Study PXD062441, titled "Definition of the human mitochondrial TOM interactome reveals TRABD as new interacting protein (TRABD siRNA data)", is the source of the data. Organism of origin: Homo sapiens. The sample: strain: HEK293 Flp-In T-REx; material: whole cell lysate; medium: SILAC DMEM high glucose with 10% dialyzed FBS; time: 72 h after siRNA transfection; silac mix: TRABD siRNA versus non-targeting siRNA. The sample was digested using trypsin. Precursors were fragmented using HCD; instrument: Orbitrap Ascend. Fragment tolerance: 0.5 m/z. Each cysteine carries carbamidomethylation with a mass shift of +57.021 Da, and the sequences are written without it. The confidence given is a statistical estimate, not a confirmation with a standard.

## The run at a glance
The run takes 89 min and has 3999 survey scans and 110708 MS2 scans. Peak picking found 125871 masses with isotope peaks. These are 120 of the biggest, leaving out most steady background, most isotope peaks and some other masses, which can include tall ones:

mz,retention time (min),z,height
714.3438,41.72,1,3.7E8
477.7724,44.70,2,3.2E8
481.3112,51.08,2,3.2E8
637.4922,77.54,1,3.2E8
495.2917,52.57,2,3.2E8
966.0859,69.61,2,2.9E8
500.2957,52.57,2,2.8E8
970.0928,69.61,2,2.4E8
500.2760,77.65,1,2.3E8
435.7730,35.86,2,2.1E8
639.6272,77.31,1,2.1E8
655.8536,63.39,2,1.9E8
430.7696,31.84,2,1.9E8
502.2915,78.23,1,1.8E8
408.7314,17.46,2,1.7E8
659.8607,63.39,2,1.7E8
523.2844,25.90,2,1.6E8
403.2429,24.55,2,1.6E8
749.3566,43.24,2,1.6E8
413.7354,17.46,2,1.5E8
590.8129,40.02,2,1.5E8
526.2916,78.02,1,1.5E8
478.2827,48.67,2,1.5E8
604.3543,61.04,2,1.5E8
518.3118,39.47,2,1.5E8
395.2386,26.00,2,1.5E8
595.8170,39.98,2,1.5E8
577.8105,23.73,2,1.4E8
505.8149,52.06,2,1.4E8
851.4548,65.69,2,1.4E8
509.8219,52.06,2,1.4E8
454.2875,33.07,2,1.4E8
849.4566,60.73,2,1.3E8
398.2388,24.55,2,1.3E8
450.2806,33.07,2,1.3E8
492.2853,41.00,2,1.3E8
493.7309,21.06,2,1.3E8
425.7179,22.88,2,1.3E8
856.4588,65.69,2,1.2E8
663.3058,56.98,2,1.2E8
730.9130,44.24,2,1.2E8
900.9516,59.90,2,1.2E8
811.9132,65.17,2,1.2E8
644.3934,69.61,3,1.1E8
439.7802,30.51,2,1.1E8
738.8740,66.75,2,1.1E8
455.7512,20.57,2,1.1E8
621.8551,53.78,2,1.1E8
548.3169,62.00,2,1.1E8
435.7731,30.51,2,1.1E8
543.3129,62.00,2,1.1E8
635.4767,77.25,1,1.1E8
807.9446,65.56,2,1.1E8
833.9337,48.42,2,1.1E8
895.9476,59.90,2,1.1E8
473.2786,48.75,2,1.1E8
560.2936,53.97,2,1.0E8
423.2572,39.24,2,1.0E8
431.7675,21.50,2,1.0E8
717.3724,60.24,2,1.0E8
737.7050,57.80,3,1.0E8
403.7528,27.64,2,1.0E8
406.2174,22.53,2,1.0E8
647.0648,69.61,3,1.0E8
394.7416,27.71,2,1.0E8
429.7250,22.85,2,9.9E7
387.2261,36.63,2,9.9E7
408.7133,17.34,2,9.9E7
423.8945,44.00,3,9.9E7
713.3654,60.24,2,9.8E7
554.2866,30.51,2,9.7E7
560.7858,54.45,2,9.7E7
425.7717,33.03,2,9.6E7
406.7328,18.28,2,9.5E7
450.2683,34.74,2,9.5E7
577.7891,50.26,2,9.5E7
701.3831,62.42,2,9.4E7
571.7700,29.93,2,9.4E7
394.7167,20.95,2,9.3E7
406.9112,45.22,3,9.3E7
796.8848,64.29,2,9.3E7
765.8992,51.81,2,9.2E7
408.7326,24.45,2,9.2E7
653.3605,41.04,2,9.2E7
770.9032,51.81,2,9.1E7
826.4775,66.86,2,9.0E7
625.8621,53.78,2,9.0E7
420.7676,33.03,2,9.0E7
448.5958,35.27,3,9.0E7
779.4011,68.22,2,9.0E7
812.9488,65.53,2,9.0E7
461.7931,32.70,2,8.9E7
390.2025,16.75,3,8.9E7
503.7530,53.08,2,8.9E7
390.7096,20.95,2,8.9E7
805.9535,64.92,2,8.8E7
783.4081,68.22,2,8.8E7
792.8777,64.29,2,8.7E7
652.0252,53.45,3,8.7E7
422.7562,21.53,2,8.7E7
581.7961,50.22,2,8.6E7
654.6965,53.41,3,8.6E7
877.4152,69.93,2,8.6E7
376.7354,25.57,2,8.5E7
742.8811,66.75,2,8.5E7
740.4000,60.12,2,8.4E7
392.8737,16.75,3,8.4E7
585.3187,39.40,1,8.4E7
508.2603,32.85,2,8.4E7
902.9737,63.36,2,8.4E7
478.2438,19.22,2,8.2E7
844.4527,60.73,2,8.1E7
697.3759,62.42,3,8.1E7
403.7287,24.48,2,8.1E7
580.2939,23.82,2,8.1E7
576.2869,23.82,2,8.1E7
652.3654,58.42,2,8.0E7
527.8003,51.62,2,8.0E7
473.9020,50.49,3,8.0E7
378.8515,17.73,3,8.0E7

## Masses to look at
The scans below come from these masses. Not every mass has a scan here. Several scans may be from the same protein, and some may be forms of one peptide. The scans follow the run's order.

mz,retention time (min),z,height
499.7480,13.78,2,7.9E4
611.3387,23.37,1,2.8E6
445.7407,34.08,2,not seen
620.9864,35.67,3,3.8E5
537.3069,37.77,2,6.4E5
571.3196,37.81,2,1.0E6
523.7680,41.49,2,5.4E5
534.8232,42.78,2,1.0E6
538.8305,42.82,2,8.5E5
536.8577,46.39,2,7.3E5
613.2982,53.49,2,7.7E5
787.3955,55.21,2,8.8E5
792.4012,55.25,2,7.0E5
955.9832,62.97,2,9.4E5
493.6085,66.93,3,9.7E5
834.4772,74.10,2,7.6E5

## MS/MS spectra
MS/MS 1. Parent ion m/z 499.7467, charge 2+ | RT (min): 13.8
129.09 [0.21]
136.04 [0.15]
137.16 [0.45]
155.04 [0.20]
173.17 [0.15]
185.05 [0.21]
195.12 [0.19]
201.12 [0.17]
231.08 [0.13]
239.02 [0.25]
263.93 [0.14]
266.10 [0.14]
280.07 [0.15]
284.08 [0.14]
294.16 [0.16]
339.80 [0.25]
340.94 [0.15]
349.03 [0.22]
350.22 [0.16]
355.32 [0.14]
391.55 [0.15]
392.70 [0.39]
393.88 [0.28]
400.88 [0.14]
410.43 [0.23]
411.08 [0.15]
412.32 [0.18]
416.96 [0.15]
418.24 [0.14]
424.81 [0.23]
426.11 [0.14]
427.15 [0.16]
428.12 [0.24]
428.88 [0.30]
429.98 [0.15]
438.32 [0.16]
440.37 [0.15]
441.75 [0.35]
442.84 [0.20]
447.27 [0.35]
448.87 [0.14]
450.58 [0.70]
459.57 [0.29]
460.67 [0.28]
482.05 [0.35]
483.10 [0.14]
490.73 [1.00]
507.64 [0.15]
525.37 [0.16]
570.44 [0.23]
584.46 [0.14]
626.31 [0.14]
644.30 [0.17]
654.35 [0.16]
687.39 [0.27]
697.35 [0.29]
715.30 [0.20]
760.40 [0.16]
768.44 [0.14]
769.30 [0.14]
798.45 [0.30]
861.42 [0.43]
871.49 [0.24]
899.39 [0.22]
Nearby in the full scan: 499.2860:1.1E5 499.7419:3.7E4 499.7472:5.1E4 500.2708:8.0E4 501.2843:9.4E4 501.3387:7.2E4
Interpretation: QDTELQEK[+8.0142]
Match confidence: secure, 98%
What each peak is: 155.04: y1, 284.08: y2, 412.32: y3, 525.37: y4, 654.35: y5, 715.30: b6, 137.16: y1-H2O, 697.35: b6-H2O, 490.73: precursor-H2O^2

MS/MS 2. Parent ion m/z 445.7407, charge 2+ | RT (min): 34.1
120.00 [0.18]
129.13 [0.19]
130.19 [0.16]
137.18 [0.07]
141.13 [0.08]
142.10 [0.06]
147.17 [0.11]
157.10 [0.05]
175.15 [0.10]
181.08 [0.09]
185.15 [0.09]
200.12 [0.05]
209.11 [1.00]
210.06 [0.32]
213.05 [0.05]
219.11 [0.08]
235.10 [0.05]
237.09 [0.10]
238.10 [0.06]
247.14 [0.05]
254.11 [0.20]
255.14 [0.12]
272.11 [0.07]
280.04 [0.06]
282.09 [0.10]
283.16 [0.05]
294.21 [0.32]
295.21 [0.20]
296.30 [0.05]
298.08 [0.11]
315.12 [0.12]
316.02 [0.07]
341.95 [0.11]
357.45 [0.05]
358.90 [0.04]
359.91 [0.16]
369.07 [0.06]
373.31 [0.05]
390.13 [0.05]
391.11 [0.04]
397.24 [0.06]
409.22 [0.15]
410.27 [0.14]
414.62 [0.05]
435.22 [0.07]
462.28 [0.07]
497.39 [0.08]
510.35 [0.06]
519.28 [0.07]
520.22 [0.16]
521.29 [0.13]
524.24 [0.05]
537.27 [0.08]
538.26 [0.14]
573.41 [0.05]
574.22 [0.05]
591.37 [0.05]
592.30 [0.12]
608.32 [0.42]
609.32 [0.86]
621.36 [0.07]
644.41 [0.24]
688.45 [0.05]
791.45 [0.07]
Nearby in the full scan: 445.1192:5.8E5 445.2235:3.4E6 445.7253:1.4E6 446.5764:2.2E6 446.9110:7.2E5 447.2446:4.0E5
Interpretation: VFFQSPR[+10.0083]
Match confidence: secure, 99%
What each peak is: 185.15: y1, 282.09: y2, 497.39: y4, 644.41: y5, 791.45: y6, 247.14: b2, 609.32: b5, 591.37: b5-H2O, 592.30: b5-NH3, 688.45: b6-H2O, 219.11: a2, 120.00: imm(F)

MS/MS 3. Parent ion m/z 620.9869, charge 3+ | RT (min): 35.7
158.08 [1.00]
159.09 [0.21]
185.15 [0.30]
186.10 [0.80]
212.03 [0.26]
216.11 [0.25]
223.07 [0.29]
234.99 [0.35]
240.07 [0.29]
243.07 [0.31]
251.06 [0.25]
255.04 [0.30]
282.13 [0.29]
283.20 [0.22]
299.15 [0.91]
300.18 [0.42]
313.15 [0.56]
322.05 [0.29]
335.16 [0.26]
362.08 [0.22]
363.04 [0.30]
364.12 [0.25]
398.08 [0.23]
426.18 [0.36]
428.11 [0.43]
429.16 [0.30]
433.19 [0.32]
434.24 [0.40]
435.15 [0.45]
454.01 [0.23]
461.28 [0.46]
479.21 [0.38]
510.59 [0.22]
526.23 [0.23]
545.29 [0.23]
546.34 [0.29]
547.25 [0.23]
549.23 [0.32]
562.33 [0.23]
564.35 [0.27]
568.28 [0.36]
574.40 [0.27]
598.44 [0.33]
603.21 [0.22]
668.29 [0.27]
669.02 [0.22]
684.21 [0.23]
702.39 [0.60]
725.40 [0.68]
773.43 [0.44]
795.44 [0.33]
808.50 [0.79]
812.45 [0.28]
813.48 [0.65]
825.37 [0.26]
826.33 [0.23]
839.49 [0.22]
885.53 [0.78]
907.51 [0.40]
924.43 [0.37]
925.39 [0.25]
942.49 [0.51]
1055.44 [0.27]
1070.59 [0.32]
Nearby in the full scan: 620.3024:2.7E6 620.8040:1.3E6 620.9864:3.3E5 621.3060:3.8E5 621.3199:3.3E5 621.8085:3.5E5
Interpretation: EIVHIQAGQCGNQIGTK[+8.0142]
Match confidence: secure, 98%
What each peak is: 313.15: y3, 426.18: y4, 668.29: y6, 725.40: y7, 885.53: y8, 1070.59: y10, 243.07: b2, 479.21: b4, 240.07: b4^2, 562.33: y11-H2O^2, 702.39: b6-H2O, 773.43: b7-H2O, 564.35: a5

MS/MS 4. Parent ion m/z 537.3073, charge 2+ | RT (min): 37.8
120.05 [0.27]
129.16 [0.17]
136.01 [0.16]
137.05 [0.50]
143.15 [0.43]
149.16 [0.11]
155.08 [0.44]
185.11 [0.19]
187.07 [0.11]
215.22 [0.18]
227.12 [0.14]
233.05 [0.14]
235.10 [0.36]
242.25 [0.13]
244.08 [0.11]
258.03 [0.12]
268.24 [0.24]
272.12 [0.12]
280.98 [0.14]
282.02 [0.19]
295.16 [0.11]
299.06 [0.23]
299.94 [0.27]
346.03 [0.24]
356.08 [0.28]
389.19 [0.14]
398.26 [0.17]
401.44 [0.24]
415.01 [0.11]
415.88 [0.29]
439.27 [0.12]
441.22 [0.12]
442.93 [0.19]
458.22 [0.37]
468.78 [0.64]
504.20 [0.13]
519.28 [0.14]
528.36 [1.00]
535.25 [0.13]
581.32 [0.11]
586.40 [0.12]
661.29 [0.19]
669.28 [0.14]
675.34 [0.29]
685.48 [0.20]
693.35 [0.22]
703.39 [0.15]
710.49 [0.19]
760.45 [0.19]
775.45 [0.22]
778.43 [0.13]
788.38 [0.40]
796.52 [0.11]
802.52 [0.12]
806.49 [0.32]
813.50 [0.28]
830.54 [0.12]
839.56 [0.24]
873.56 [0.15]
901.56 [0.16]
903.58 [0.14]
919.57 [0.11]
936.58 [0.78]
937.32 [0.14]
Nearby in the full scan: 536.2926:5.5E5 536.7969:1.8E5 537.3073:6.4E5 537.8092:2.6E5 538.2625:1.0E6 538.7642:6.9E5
Interpretation: HPEELSLLK[+8.0142]
Match confidence: secure, 99%
What each peak is: 155.08: y1, 268.24: y2, 581.32: y5, 710.49: y6, 839.56: y7, 936.58: y8, 468.78: y8^2, 235.10: b2, 693.35: b6, 806.49: b7, 919.57: b8, 137.05: y1-H2O, 675.34: b6-H2O, 788.38: b7-H2O, 901.56: b8-H2O, 528.36: precursor-H2O^2

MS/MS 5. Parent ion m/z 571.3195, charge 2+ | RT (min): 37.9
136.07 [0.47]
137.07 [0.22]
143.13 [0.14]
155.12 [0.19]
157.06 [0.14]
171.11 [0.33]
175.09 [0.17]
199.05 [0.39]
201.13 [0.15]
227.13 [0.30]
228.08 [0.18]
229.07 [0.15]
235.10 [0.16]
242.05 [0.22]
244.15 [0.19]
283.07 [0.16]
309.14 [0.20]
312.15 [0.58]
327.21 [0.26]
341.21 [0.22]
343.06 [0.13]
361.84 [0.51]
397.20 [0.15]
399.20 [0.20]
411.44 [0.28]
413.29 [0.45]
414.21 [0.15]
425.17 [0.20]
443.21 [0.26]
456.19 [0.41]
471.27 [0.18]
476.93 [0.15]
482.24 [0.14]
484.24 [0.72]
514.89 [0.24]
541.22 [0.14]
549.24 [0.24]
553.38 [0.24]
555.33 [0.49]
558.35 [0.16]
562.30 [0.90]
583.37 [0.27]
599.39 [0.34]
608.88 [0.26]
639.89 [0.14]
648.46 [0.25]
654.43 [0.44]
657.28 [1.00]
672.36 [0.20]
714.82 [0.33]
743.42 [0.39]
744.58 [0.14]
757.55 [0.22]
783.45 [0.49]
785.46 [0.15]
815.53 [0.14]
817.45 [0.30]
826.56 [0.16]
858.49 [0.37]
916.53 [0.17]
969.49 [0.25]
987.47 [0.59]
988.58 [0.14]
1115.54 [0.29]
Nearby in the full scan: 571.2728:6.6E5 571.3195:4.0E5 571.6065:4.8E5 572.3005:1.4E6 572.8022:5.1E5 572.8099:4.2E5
Interpretation: QPVYVVDVSK[+8.0142]
Match confidence: secure, 99%
What each peak is: 155.12: y1, 242.05: y2, 341.21: y3, 456.19: y4, 555.33: y5, 654.43: y6, 817.45: y7, 916.53: y8, 987.47: b9, 471.27: b4-NH3, 783.45: b7-H2O, 969.49: b9-H2O, 562.30: precursor-H2O^2, 136.07: imm(Y), 988.58: b9 13C

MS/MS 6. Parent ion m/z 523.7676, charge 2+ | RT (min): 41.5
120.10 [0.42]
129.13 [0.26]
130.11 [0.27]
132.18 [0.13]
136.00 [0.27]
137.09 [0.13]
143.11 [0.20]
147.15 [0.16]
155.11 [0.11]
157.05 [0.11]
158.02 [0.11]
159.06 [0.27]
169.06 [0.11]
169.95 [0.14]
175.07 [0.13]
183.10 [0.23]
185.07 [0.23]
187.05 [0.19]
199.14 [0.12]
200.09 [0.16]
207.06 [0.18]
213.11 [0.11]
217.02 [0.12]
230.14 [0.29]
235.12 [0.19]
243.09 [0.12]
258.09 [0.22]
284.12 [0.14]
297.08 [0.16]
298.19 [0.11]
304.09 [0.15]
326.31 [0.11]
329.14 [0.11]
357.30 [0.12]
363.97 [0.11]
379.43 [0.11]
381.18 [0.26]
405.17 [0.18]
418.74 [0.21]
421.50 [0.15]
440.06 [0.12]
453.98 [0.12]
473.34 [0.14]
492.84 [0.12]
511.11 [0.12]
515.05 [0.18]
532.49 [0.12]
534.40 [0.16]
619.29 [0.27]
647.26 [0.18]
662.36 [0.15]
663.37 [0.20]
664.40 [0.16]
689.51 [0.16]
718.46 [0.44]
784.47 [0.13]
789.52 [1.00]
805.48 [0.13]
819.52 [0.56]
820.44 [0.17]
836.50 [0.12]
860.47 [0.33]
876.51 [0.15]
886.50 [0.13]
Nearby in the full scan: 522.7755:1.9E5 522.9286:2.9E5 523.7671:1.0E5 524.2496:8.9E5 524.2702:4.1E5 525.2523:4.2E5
Interpretation: WAAALEGYR[+10.0083]
Match confidence: secure, 99%
What each peak is: 185.07: y1, 405.17: y3, 647.26: y5, 718.46: y6, 789.52: y7, 860.47: y8, 258.09: b2, 329.14: b3, 230.14: a2, 136.00: imm(Y)

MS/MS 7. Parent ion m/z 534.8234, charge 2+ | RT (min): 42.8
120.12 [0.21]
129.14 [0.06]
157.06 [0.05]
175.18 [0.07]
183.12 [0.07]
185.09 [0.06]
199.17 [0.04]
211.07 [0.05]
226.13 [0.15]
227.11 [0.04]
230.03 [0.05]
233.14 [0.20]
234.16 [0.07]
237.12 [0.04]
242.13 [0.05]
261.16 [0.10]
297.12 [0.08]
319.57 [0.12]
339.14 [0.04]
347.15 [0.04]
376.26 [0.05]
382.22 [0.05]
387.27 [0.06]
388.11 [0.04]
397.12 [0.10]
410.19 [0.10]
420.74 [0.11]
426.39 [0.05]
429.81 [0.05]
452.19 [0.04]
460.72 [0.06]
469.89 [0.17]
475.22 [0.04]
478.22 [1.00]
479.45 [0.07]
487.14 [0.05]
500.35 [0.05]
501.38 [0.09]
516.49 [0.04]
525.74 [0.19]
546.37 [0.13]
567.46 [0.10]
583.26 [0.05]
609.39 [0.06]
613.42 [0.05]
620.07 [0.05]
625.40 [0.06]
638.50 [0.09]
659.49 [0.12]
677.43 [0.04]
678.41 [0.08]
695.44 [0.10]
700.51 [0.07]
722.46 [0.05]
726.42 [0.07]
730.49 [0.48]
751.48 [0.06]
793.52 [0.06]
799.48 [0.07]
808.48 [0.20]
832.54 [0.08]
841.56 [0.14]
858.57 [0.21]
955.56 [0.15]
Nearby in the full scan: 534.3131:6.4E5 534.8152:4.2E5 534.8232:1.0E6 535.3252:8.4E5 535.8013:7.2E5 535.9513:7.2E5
Interpretation: IPQAIAQLSK
Match confidence: secure, 99%
What each peak is: 234.16: y2, 347.15: y3, 475.22: y4, 546.37: y5, 659.49: y6, 730.49: y7, 858.57: y8, 429.81: y8^2, 955.56: y9, 478.22: y9^2, 211.07: b2, 339.14: b3, 410.19: b4, 722.46: b7, 129.14: y1-H2O, 841.56: y8-NH3, 420.74: y8-H2O^2, 183.12: a2, 382.22: a4, 525.74: precursor-H2O^2

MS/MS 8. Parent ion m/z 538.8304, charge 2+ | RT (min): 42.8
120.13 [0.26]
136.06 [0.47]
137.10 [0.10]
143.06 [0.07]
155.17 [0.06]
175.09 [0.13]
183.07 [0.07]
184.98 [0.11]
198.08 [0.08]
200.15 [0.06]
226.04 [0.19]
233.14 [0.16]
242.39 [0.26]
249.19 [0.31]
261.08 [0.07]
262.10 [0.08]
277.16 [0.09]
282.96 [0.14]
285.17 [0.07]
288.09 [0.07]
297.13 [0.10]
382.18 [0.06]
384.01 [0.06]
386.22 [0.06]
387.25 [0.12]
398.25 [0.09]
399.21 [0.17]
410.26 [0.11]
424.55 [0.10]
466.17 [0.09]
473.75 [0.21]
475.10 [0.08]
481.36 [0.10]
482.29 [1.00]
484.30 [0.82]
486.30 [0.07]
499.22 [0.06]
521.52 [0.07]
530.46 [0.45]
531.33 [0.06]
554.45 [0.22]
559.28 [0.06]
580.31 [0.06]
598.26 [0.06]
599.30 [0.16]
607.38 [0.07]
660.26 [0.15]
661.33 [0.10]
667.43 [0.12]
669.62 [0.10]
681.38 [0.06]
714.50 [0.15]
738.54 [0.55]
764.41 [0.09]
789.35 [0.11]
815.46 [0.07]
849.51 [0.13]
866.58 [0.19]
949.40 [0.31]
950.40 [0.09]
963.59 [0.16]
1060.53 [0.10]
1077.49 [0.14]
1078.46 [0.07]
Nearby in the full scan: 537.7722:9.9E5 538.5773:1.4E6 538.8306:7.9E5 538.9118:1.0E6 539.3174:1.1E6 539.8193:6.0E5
Relative to scan 7, the neutral mass is about 8.01 Da heavier. The peaks in common include that scan's b4. Moved by the same mass: scan 7's y5 to 554.45, y6 to 667.43, y7 to 738.54, y8 to 866.58, y9 to 963.59.
Interpretation: IPQAIAQLSK[+8.0142]
Match confidence: secure, 99%
What each peak is: 155.17: y1, 554.45: y5, 667.43: y6, 738.54: y7, 866.58: y8, 963.59: y9, 482.29: y9^2, 410.26: b4, 849.51: y8-NH3, 183.07: a2, 382.18: a4

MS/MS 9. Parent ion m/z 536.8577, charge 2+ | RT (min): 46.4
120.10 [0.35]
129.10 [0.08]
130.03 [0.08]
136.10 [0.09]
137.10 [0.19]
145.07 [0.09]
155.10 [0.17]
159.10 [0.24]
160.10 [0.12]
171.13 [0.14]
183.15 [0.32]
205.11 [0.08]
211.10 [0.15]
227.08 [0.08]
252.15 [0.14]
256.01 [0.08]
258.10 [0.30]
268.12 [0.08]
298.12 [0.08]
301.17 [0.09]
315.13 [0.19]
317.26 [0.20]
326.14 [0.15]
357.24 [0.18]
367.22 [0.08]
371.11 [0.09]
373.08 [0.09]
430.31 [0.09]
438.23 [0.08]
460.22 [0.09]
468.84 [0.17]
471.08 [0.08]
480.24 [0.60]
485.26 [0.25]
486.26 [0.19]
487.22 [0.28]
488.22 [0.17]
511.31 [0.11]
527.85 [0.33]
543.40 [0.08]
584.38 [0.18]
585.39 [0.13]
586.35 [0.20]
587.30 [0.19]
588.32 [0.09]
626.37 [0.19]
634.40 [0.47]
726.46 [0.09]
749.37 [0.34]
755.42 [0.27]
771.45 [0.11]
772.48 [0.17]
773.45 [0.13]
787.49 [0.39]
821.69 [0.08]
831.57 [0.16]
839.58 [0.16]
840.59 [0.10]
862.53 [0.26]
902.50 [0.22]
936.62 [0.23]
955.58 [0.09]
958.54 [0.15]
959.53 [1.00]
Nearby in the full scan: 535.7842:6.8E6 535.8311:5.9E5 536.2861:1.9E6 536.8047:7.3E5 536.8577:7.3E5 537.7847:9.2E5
Interpretation: K[+8.0142]PLIIFTPK[+8.0142]
Match confidence: favoured, 65%
Also possible: none of these (outside chance, 35%)
What each peak is: 155.10: y1, 252.15: y2, 726.46: y6, 839.58: y7, 936.62: y8, 468.84: y8^2, 821.69: b7, 137.10: y1-H2O, 527.85: precursor-H2O^2, 120.10: imm(F), 840.59: y7 13C

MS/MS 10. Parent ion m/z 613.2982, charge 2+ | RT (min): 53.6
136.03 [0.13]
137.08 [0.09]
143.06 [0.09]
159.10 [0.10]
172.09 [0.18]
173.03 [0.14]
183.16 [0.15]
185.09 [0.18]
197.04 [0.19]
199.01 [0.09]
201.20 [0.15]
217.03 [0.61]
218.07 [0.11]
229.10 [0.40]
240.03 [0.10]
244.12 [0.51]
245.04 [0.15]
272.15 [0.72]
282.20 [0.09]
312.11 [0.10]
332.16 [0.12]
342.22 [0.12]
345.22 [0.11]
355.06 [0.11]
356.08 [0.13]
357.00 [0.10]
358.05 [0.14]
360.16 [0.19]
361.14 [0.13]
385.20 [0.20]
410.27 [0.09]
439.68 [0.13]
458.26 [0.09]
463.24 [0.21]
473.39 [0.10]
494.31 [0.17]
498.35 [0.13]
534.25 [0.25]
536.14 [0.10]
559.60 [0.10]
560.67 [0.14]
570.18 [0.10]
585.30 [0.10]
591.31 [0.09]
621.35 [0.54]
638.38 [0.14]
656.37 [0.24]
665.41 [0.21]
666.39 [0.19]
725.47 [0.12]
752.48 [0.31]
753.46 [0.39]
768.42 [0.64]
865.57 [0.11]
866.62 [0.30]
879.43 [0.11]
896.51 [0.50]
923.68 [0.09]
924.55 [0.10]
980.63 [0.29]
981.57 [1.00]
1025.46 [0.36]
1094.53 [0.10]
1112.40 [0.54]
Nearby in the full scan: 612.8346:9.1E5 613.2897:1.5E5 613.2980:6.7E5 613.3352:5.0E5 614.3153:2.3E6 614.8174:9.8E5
Interpretation: ISEQFSAMFR[+10.0083]
Match confidence: secure, 99%
What each peak is: 185.09: y1, 332.16: y2, 463.24: y3, 534.25: y4, 621.35: y5, 768.42: y6, 896.51: y7, 1025.46: y8, 1112.40: y9, 201.20: b2, 458.26: b4, 879.43: y7-NH3, 1094.53: y9-H2O, 183.16: b2-H2O, 312.11: b3-H2O

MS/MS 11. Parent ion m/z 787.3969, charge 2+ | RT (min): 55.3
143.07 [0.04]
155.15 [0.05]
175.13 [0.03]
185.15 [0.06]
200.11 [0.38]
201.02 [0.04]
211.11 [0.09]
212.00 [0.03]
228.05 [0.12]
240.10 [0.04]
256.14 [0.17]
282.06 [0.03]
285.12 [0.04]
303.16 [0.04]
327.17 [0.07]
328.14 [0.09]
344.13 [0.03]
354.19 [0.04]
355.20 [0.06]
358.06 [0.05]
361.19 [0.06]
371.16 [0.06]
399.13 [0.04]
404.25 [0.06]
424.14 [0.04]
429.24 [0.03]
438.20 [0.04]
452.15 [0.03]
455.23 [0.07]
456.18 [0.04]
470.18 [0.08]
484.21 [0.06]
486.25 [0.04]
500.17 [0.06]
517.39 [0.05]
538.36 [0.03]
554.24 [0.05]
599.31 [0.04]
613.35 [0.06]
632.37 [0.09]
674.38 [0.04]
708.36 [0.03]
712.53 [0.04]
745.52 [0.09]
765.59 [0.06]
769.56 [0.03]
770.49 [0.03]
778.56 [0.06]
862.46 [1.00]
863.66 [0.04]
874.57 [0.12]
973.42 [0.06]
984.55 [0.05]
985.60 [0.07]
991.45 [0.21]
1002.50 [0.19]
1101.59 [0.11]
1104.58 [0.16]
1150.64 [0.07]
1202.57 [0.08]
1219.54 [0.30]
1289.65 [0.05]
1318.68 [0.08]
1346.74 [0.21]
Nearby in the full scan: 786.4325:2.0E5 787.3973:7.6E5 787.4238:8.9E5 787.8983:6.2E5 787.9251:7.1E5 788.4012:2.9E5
Interpretation: AALVDLEPGTMDSVR
Match confidence: secure, 99%
What each peak is: 175.13: y1, 361.19: y3, 708.36: y6, 862.46: y8, 991.45: y9, 1104.58: y10, 1219.54: y11, 1318.68: y12, 143.07: b2, 256.14: b3, 355.20: b4, 470.18: b5, 344.13: y3-NH3, 973.42: y9-H2O, 1202.57: y11-NH3, 452.15: b5-H2O, 228.05: a3, 327.17: a4, 778.56: precursor-H2O^2

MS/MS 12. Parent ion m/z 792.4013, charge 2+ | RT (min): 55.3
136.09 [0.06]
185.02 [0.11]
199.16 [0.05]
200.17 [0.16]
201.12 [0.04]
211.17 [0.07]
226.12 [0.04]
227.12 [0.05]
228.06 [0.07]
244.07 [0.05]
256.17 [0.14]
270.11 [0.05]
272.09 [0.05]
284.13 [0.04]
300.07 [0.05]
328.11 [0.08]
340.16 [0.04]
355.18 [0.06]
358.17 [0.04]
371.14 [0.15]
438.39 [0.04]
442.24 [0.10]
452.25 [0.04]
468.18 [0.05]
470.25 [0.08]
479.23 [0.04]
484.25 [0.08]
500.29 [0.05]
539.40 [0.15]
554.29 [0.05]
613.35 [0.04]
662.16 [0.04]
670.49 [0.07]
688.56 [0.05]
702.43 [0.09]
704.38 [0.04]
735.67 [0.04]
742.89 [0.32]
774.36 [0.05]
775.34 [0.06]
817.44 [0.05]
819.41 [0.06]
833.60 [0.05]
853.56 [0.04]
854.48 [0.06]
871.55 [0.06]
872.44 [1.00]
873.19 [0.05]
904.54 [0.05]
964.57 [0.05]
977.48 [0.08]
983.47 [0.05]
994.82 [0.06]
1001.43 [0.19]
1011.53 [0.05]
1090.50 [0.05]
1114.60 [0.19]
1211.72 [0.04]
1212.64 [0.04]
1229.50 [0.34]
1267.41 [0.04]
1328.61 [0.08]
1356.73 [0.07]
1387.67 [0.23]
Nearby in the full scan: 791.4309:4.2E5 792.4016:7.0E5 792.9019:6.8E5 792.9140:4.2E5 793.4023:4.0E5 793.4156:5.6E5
Compared with scan 11, the neutral mass is about 10.01 Da heavier. Recurring here: that scan's b3, b4 and b5. Shifted by that mass: that scan's y1 to 185.02, y3 to 371.14, y8 to 872.44, y9 to 1001.43, y10 to 1114.60.
Interpretation: AALVDLEPGTMDSVR[+10.0083]
Match confidence: secure, 99%
What each peak is: 185.02: y1, 284.13: y2, 371.14: y3, 775.34: y7, 872.44: y8, 1001.43: y9, 1114.60: y10, 1229.50: y11, 1328.61: y12, 256.17: b3, 355.18: b4, 470.25: b5, 468.18: y4-H2O, 854.48: y8-H2O, 983.47: y9-H2O, 452.25: b5-H2O, 228.06: a3, 442.24: a5

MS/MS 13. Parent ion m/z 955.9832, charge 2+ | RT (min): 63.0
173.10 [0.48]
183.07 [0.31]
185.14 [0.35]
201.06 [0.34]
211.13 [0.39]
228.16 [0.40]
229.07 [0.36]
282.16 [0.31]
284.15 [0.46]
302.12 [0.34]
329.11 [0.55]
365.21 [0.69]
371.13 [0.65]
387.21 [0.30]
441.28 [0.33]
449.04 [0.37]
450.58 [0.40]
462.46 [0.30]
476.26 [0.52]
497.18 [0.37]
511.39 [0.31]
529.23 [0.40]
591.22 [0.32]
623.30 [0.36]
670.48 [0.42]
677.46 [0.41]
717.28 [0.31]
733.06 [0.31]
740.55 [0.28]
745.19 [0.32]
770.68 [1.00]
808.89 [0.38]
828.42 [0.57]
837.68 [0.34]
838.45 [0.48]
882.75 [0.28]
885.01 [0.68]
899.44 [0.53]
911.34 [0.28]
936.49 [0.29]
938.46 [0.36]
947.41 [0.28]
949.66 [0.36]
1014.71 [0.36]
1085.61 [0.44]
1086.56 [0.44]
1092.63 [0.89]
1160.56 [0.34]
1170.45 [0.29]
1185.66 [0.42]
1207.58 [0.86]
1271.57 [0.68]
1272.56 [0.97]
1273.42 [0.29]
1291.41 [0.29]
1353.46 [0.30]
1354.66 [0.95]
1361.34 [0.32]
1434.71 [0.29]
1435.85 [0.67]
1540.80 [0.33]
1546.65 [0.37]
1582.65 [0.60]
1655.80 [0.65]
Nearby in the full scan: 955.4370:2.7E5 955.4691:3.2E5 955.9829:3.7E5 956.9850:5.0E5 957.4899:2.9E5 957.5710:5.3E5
Interpretation: AAIDWFDGK[+8.0142]EFSGNPIK[+8.0142]
Match confidence: secure, 99%
What each peak is: 365.21: y3, 623.30: y6, 899.44: y8, 1092.63: y10, 1207.58: y11, 1354.66: y12, 1540.80: y13, 1655.80: y14, 828.42: y14^2, 885.01: y15^2, 371.13: b4, 1546.65: b14, 911.34: y16-H2O^2, 228.16: a3, 529.23: a5

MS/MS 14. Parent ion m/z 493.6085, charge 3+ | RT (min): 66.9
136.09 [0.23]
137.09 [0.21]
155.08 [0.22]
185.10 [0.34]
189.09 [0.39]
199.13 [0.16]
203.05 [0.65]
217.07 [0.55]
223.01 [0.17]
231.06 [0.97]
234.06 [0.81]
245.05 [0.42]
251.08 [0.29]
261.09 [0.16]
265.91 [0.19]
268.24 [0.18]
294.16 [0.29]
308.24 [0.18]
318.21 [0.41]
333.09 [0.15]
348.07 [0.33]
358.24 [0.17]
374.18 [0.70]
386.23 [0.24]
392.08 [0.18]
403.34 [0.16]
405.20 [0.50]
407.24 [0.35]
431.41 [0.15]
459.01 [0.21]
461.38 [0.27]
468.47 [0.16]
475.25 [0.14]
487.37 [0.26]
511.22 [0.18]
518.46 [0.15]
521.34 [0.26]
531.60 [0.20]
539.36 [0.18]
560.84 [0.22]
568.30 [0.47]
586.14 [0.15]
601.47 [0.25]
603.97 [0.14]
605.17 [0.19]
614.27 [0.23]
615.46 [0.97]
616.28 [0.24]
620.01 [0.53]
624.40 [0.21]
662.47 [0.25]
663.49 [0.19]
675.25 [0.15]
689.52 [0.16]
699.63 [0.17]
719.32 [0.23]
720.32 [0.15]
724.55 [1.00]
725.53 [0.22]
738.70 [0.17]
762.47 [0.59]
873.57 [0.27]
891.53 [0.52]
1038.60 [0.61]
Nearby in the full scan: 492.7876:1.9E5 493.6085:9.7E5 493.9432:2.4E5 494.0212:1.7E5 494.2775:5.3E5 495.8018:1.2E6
Interpretation: TEIPFEFPLHLK[+8.0142]
Match confidence: secure, 99%
What each peak is: 155.08: y1, 268.24: y2, 405.20: y3, 518.46: y4, 615.46: y5, 308.24: y5^2, 762.47: y6, 891.53: y7, 1038.60: y8, 568.30: y9^2, 689.52: y11^2, 231.06: b2, 203.05: a2 or y3^2, 616.28: y5 13C

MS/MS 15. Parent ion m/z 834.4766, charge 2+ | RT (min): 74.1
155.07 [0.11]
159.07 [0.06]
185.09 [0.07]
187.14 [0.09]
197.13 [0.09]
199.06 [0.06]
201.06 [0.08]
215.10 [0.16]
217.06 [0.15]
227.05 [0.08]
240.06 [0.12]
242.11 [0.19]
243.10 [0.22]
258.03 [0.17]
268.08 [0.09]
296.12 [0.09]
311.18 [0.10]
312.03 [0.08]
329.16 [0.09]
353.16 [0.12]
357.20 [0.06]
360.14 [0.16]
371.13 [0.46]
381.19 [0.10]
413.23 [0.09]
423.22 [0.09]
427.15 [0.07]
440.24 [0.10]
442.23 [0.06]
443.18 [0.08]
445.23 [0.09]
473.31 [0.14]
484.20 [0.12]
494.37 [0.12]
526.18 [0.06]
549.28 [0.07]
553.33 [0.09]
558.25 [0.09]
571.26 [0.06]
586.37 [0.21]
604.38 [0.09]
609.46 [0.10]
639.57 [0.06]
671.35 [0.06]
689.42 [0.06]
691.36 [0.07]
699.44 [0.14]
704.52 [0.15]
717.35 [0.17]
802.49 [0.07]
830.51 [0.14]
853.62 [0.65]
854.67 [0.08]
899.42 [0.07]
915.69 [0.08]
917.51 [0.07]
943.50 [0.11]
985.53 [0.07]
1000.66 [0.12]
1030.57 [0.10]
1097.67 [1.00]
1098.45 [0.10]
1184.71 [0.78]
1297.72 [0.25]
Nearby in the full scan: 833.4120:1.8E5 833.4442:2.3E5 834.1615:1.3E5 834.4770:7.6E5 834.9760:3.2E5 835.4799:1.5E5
Interpretation: IEQLSPFPFDLLLK[+8.0142]
Match confidence: secure, 99%
What each peak is: 155.07: y1, 268.08: y2, 381.19: y3, 494.37: y4, 609.46: y5, 853.62: y7, 427.15: y7^2, 1000.66: y8, 1097.67: y9, 549.28: y9^2, 1184.71: y10, 1297.72: y11, 243.10: b2, 371.13: b3, 484.20: b4, 571.26: b5, 704.52: y12-H2O^2, 353.16: b3-H2O, 553.33: b5-H2O, 215.10: a2, 854.67: y7 13C

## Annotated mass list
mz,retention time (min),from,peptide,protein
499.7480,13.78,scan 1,QDTELQEK[+8.0142],CEP170
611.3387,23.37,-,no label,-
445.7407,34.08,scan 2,VFFQSPR[+10.0083],PPP1R14C
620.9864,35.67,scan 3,EIVHIQAGQCGNQIGTK[+8.0142],TUBB6
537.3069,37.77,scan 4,HPEELSLLK[+8.0142],FERMT2
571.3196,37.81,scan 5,QPVYVVDVSK[+8.0142],NDUFA9
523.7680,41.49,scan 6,WAAALEGYR[+10.0083],GABPA
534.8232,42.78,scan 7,IPQAIAQLSK,NDUFA9
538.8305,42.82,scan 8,IPQAIAQLSK[+8.0142],NDUFA9
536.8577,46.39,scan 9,K[+8.0142]PLIIFTPK[+8.0142] (uncertain),"OGDH (or a close relative), if the peptide is right"
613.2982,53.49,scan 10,ISEQFSAMFR[+10.0083],TUBB6
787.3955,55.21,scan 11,AALVDLEPGTMDSVR,TUBB6
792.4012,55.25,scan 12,AALVDLEPGTMDSVR[+10.0083],TUBB6
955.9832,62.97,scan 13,AAIDWFDGK[+8.0142]EFSGNPIK[+8.0142],FUS
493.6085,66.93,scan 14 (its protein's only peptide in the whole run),TEIPFEFPLHLK[+8.0142],VPS26C (rests on one peptide)
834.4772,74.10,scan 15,IEQLSPFPFDLLLK[+8.0142],OGDH

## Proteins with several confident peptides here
- Scans 3, 10, 11 and 12: 3 peptides of Tubulin beta-6 chain (TUBB6, Q9BUF5). These scans cover residues 3-19, 63-77 and 381-390 of its 446 residues.
- Scans 5, 7 and 8: 2 peptides of NADH dehydrogenase [ubiquinone] 1 alpha subcomplex subunit 9, mitochondrial (NDUFA9, Q16795). These scans cover residues 148-157 and 238-247 of its 377 residues.